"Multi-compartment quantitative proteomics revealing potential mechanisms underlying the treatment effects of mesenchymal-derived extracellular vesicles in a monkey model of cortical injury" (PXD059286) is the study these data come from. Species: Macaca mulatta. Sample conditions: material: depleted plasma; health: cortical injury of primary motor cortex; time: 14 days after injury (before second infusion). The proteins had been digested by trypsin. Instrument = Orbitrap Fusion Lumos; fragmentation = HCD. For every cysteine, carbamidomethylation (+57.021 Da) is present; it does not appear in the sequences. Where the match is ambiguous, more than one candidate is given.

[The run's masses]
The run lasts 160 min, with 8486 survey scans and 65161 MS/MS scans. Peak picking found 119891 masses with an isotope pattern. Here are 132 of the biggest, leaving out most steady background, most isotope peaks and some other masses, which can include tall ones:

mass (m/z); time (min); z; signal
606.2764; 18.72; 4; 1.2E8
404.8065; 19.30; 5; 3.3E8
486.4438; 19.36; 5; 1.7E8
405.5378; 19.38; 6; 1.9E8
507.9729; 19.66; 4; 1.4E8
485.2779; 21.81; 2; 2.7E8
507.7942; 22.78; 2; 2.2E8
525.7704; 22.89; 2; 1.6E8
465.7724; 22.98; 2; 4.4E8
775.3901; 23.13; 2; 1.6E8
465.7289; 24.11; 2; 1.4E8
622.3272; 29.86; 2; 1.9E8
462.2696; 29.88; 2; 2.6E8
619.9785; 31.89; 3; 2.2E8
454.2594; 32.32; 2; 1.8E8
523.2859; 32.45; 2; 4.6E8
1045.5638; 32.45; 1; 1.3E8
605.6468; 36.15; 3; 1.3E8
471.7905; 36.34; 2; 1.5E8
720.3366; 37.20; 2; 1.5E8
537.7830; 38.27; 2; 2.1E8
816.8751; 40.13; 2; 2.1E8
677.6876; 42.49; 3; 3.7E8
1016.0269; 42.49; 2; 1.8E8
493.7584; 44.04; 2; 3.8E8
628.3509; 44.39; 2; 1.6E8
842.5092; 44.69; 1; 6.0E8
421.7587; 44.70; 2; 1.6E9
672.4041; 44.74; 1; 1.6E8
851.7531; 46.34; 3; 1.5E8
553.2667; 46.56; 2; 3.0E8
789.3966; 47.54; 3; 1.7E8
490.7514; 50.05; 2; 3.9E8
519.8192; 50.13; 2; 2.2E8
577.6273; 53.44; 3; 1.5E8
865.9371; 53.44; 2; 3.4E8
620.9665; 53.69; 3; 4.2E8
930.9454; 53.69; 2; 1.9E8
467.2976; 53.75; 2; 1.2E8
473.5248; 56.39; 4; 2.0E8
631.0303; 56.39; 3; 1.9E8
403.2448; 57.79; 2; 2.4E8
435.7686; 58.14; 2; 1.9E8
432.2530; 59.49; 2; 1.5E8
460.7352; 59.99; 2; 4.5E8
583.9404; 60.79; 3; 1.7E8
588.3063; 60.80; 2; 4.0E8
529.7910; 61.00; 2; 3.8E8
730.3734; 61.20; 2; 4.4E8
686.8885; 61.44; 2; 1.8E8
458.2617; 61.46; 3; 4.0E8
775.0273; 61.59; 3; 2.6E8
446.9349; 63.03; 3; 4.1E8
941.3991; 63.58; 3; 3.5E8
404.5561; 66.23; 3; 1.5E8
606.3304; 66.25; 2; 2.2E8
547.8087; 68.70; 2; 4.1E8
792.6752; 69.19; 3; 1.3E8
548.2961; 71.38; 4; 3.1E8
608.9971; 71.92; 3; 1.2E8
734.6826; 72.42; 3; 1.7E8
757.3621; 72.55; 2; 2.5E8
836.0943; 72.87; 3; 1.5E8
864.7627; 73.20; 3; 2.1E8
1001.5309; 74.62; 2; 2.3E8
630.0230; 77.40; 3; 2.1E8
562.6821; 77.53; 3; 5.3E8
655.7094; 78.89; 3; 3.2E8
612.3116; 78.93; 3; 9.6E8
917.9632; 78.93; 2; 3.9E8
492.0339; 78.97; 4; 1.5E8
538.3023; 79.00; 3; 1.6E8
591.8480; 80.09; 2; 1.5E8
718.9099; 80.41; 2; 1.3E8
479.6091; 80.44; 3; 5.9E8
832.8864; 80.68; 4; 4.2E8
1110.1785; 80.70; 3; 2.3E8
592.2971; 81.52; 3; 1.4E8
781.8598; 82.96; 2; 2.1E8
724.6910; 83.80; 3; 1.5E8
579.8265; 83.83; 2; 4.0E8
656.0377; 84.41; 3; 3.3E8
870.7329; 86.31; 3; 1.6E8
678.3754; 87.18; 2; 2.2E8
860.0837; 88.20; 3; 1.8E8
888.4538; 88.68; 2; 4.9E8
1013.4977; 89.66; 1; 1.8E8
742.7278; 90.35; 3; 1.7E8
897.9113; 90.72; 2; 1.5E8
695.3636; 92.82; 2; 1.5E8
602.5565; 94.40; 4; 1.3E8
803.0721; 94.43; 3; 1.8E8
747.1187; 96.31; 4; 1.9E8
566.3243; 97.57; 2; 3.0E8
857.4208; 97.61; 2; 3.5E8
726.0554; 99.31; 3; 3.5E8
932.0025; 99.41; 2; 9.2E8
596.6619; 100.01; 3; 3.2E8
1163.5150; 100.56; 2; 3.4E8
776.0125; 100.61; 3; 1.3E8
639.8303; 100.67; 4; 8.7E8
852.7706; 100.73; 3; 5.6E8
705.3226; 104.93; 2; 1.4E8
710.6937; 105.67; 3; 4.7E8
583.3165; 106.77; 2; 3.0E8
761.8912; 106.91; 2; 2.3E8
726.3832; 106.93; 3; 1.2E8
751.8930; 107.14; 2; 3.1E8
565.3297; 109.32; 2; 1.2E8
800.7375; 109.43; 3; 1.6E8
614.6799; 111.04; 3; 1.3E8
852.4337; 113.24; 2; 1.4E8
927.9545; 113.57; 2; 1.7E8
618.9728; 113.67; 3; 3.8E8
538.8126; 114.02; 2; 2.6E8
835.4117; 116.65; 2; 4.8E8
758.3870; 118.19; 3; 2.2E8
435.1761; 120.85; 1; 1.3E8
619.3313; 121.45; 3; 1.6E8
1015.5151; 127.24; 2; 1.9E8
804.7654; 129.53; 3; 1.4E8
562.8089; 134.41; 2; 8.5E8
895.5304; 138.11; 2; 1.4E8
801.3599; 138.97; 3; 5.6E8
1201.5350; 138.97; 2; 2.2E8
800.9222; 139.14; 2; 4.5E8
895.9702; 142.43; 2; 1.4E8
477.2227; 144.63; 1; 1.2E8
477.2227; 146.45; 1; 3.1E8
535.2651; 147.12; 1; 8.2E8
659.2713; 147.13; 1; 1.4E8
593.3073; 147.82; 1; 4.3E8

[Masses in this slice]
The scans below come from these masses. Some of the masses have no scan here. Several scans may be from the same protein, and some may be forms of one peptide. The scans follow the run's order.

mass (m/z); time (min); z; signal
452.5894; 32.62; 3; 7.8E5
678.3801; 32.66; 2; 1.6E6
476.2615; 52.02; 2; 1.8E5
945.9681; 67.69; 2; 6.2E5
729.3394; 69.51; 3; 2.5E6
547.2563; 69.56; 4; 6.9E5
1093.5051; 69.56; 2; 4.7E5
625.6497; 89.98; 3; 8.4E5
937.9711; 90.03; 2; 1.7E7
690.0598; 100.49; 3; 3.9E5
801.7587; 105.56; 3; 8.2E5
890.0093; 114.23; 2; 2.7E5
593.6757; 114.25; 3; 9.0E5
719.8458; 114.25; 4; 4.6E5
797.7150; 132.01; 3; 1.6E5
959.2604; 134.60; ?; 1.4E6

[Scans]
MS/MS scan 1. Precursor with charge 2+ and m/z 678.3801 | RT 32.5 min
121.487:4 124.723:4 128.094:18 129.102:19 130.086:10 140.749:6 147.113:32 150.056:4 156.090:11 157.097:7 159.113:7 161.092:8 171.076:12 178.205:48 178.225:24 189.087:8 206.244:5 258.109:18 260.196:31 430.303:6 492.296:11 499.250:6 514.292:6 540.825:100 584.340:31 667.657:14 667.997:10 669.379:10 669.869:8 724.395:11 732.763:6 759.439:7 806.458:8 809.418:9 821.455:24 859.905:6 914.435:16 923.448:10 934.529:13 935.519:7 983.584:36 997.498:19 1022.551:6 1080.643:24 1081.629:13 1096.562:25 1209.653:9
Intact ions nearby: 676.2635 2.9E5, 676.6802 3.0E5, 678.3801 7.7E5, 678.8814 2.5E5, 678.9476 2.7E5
Assigned peaks: y1 147.113; y2 260.196; y4 430.303; y9 983.584; y9^2 492.296; y10 1080.643; y10^2 540.825; y11^2 584.340; b2 189.087; b10 997.498; b10^2 499.250; b11 1096.562; b12 1209.653; y1-H2O 129.102; y1-NH3 130.086; b2-H2O 171.076; b3-H2O 258.109; a2 161.092; precursor-H2O^2 669.379; precursor-NH3^2 669.869
Potential peptides: {"STSPPKQAEAVLK": "99%"}
Source protein: Apolipoprotein B-100 (APOB, F7CEU1)

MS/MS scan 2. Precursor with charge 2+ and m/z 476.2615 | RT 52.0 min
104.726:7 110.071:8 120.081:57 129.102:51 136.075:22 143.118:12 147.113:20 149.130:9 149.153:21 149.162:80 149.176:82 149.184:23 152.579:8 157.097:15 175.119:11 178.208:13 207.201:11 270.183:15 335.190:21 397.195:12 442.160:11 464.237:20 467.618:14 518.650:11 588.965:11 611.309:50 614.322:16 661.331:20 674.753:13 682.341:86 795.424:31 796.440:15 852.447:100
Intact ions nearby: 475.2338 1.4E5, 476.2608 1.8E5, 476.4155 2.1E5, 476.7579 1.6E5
Assigned peaks: y1 147.113; y3 335.190; y4 464.237; y5 611.309; y6 682.341; y7 795.424; y8 852.447; b2 157.097; b3 270.183; a2 129.102; immonium F 120.081
Potential peptides: {"VGLAFESTK": "99%"}
Source protein: Apolipoprotein B-100 (APOB, F7CEU1)

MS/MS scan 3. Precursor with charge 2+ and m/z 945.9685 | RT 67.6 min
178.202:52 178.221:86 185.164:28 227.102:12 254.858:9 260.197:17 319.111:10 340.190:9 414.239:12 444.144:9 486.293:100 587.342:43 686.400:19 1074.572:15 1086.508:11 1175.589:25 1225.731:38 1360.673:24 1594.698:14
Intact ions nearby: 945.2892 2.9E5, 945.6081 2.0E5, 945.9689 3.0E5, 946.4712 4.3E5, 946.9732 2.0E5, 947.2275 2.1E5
Assigned peaks: y2 260.197; y4 486.293; y5 587.342; y6 686.400; y10 1175.589; y12 1360.673; a2 185.164; int(PE) 227.102
Potential peptides: {"VIGNM(ox)GQTMEQVTPELK": "90%"}
Source protein: Apolipoprotein B-100 (APOB, F7CEU1)

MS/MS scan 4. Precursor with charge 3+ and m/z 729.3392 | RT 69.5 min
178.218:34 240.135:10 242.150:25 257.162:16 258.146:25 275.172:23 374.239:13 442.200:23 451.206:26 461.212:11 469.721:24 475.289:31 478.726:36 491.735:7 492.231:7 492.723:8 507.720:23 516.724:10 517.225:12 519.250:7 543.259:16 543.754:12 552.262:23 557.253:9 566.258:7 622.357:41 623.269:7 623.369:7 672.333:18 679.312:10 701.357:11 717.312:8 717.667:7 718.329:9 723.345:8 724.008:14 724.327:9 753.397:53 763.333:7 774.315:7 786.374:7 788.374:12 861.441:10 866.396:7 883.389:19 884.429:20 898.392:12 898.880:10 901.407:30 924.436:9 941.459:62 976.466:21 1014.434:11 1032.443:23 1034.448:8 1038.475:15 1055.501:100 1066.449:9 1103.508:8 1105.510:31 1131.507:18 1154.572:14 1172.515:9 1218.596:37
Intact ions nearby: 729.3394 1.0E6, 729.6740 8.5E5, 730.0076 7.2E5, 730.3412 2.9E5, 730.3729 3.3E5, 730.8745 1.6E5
Assigned peaks: y2 275.172; y3 374.239; y4 475.289; y5 622.357; y6 753.397; y8 941.459; y9 1055.501; y10 1154.572; b6 786.374; b7 901.407; b7^2 451.206; b8 1032.443; b8^2 516.724; b9 1131.507; b9^2 566.258; b12^2 717.312; y2-H2O 257.162; y2-NH3 258.146; y8-NH3 924.436; y9-NH3 1038.475; y9-H2O^2 519.250; b7-H2O 883.389; b7-H2O^2 442.200; b8-H2O 1014.434; b8-H2O^2 507.720; b9-H2O^2 557.253; b13-NH3^2 774.315; a9 1103.508; b8^2 13C 517.225
Potential peptides: {"EDKREQDMVNGMMFTVQK": "99%"}
Source protein: Apolipoprotein B-100 (APOB, F7CEU1)

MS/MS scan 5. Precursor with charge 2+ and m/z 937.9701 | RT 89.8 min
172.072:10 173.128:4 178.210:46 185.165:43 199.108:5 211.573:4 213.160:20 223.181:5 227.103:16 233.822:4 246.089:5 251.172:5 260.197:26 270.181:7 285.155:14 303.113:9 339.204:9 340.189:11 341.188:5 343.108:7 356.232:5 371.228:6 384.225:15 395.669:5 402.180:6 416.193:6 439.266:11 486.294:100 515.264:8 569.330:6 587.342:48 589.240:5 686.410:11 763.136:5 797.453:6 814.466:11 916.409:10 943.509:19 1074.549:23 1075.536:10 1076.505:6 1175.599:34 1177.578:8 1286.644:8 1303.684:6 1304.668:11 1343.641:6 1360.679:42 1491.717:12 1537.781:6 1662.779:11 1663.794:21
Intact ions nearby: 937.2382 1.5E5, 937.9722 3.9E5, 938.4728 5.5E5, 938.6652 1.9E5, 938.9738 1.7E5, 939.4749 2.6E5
Compared with scan 3, the neutral mass is about 16.00 Da lighter. The peaks in common include that scan's y2, y4, y5, y6, y10 and y12.
Assigned peaks: y2 260.197; y4 486.294; y5 587.342; y6 686.410; y7 814.466; y8 943.509; y9 1074.549; y10 1175.599; y12 1360.679; y13 1491.717; y15 1662.779; b2 213.160; b3 270.181; b4 384.225; b5 515.264; y3-H2O 371.228; y5-H2O 569.330; y12-NH3 1343.641; a2 185.165; a4 356.232; int(GN) 172.072; int(TP) 199.108; int(PE) 227.103; int(NM) 246.089; int(IGN) 285.155; int(GNM) 303.113; int(PEL) 340.189; int(IGNM) 416.193; y15 13C 1663.794
Potential peptides: {"VIGNMGQTMEQVTPELK": "99%"}
Source protein: Apolipoprotein B-100 (APOB, F7CEU1)

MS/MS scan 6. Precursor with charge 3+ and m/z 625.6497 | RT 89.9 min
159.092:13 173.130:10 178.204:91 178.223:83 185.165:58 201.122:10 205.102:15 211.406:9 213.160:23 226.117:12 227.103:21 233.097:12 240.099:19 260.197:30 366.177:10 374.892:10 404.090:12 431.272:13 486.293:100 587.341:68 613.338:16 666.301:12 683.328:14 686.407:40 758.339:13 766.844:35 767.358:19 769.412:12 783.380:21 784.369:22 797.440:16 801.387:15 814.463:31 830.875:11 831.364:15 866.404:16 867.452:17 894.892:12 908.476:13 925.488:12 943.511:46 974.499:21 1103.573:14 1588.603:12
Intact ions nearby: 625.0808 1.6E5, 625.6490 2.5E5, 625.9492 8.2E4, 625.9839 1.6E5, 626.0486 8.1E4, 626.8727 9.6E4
The same neutral mass as scan 5, in a different charge state and at about the same time. Recurring here: scan 5's b2, y2, y4, y5, y6, y7 and y8.
Assigned peaks: y2 260.197; y4 486.293; y5 587.341; y6 686.407; y7 814.463; y8 943.511; b2 213.160; b8 801.387; y7-NH3 797.440; y8-H2O 925.488; b8-H2O 783.380; b8-NH3 784.369; a2 185.165; int(VT-CO) 173.130; int(VT) 201.122; int(TM-CO) 205.102; int(PE) 227.103; int(TM) 233.097
Potential peptides: {"VIGNMGQTMEQVTPELK": "99%"}
Source protein: Apolipoprotein B-100 (APOB, F7CEU1)

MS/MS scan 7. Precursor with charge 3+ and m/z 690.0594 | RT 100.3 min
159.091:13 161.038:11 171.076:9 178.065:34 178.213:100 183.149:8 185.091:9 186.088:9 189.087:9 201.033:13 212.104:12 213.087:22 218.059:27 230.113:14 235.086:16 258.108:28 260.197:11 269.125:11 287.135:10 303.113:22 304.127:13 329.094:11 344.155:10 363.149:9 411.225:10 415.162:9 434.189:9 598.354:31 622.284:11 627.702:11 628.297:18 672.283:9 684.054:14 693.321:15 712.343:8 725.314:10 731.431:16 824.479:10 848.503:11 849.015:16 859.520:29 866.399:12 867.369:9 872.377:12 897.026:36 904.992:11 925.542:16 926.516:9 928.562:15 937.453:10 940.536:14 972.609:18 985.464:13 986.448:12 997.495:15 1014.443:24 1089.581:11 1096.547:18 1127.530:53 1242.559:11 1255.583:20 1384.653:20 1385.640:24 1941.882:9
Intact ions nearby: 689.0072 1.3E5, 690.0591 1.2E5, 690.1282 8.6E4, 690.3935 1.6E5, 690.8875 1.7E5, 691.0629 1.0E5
Relative to scan 1, this peptide measures about 712.41 Da heavier. Recurring here: that scan's b2, b10 and y2. Shifted by that mass, divided by the ion's charge: that scan's y1 to 859.520 (y7 here), y9^2 to 848.503 (y15^2 here), y10^2 to 897.026 (y16^2 here), y11^2 to 940.536 (y17^2 here).
Assigned peaks: y2 260.197; y6 731.431; y7 859.520; y8 972.609; y15^2 848.503; y16^2 897.026; y16^3 598.354; y17^2 940.536; b2 189.087; b10 997.495; b17^2 904.992; b2-H2O 171.076; b3-H2O 258.108; precursor-H2O^3 684.054
Potential peptides: {"STSPPKQAEAVLKTLQELK": "90%"}
Source protein: Apolipoprotein B-100 (APOB, F7CEU1)

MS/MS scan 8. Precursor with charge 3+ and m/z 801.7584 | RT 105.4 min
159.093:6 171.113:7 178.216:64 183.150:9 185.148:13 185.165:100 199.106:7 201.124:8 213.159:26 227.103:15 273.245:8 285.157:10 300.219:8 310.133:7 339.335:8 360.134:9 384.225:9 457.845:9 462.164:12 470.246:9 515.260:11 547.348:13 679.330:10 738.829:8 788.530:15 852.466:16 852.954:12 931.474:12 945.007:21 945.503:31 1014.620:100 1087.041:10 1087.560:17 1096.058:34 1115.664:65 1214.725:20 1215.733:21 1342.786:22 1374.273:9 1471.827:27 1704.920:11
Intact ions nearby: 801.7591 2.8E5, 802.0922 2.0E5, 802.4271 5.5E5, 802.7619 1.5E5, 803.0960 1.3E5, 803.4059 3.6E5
Against scan 6, the neutral mass is about 528.33 Da heavier. Recurring here: that scan's b2. Shifted by that mass: scan 6's y2 to 788.530 (y7 here), y4 to 1014.620 (y9 here), y5 to 1115.664 (y10 here), y6 to 1214.725 (y11 here), y7 to 1342.786 (y12 here).
Assigned peaks: y5 547.348; y7 788.530; y9 1014.620; y10 1115.664; y11 1214.725; y12 1342.786; y13 1471.827; y15^2 852.466; y17^2 945.007; y20^2 1096.058; b2 213.159; b4 384.225; b5 515.260; y20-H2O^2 1087.041; y20-NH3^2 1087.560; a2 185.165; int(IG) 171.113; int(TP) 199.106; int(VT) 201.124; int(PE) 227.103; int(IGN) 285.157; int(GNMG) 360.134; y17^2 13C 945.503; y11 13C 1215.733
Potential peptides: {"VIGNMGQTMEQVTPELKSSILK": "99%"}
Source protein: Apolipoprotein B-100 (APOB, F7CEU1)

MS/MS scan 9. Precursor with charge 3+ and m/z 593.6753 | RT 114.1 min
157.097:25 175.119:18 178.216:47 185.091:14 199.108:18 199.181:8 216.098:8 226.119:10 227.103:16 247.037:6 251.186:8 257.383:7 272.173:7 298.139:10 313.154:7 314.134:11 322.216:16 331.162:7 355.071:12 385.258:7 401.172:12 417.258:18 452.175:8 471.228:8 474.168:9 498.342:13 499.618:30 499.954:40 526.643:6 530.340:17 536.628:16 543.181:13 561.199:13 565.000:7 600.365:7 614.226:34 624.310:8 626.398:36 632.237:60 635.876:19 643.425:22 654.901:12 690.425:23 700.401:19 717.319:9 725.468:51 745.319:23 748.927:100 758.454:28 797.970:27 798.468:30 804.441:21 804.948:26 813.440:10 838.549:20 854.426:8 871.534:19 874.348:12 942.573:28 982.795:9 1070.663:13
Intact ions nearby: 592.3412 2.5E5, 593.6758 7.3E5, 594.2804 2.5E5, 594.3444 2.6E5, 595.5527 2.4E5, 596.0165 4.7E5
Assigned peaks: y1 175.119; y2 272.173; y3 385.258; y4 498.342; y5 626.398; y6 725.468; y7 838.549; y11^2 654.901; y12^2 690.425; y14^2 797.970; b2 185.091; b5 471.228; a2 157.097; y14^2 13C 798.468
Potential peptides: {"SPSQADINKIVQLLPR": "99%"}
Source protein: Apolipoprotein B-100 (APOB, F7CEU1)

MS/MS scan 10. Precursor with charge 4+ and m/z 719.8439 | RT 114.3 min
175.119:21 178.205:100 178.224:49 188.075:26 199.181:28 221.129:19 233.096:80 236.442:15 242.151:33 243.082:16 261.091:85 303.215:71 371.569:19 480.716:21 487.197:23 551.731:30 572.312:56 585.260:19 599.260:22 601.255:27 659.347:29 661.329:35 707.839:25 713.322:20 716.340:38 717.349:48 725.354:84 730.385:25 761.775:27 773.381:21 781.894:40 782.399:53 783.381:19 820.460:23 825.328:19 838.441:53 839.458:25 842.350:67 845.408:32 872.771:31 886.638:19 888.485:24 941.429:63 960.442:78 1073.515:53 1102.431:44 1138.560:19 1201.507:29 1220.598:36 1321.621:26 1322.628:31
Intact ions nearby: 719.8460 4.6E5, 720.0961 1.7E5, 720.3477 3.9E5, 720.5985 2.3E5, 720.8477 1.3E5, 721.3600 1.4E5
Assigned peaks: y1 175.119; y2 303.215; y5 572.312; y6 659.347; y7 730.385; y8 845.408; y9 960.442; y9^2 480.716; y10 1073.515; y11 1220.598; y12 1321.621; y12^2 661.329; y13^2 725.354; y14^2 781.894; y15^2 838.441; y20^2 1138.560; y23^3 872.771; b2 261.091; b5 601.255; b8^2 487.197; b9 1102.431; b9^2 551.731; b10 1201.507; y13-H2O^2 716.340; y14-NH3^2 773.381; b2-H2O 243.082; a2 233.096; int(LQ) 242.151; y14^2 13C 782.399; y12 13C 1322.628
Potential peptides: {"MEPKDEDQEVLLQTFLDDASPGDKR": "99%"}
Source protein: Apolipoprotein B-100 (APOB, F7CEU1)

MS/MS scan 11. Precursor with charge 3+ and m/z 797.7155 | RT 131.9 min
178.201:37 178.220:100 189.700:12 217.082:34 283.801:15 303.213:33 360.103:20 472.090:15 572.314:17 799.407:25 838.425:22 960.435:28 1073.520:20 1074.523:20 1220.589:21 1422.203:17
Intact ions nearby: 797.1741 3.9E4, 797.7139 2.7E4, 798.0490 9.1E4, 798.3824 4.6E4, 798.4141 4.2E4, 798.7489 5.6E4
Against scan 10, the neutral mass is about 485.22 Da lighter. The peaks in common include scan 10's y2, y5, y9, y10 and y11.
Assigned peaks: y2 303.213; y5 572.314; y9 960.435; y10 1073.520; y11 1220.589; b3 360.103; a2 217.082; y10 13C 1074.523
Potential peptides: {"DEDQEVLLQTFLDDASPGDKR": "90%"}
Source protein: Apolipoprotein B-100 (APOB, F7CEU1)

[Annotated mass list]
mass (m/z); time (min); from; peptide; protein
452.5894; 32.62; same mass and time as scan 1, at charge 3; STSPPKQAEAVLK; APOB
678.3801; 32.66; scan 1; STSPPKQAEAVLK; APOB
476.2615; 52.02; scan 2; VGLAFESTK; APOB
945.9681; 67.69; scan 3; VIGNM(ox)GQTMEQVTPELK; APOB
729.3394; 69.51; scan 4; EDKREQDMVNGMMFTVQK; APOB
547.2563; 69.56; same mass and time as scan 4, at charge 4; EDKREQDMVNGMMFTVQK; APOB
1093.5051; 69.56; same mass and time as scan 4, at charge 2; EDKREQDMVNGMMFTVQK; APOB
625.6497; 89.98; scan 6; VIGNMGQTMEQVTPELK; APOB
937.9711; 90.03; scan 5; VIGNMGQTMEQVTPELK; APOB
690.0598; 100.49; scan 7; STSPPKQAEAVLKTLQELK; APOB
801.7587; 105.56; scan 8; VIGNMGQTMEQVTPELKSSILK; APOB
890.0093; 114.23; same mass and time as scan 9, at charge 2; SPSQADINKIVQLLPR; APOB
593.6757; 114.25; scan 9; SPSQADINKIVQLLPR; APOB
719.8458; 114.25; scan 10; MEPKDEDQEVLLQTFLDDASPGDKR; APOB
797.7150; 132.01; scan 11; DEDQEVLLQTFLDDASPGDKR; APOB
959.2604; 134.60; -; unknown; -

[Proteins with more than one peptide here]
- Scans 1, 2, 3, 4, 5, 6, 7, 8, 9, 10 and 11: 9 peptides of Apolipoprotein B-100 (APOB, F7CEU1). These scans cover residues 302-329, 487-508, 530-554, 564-579 and 739-756 of its 4555 residues.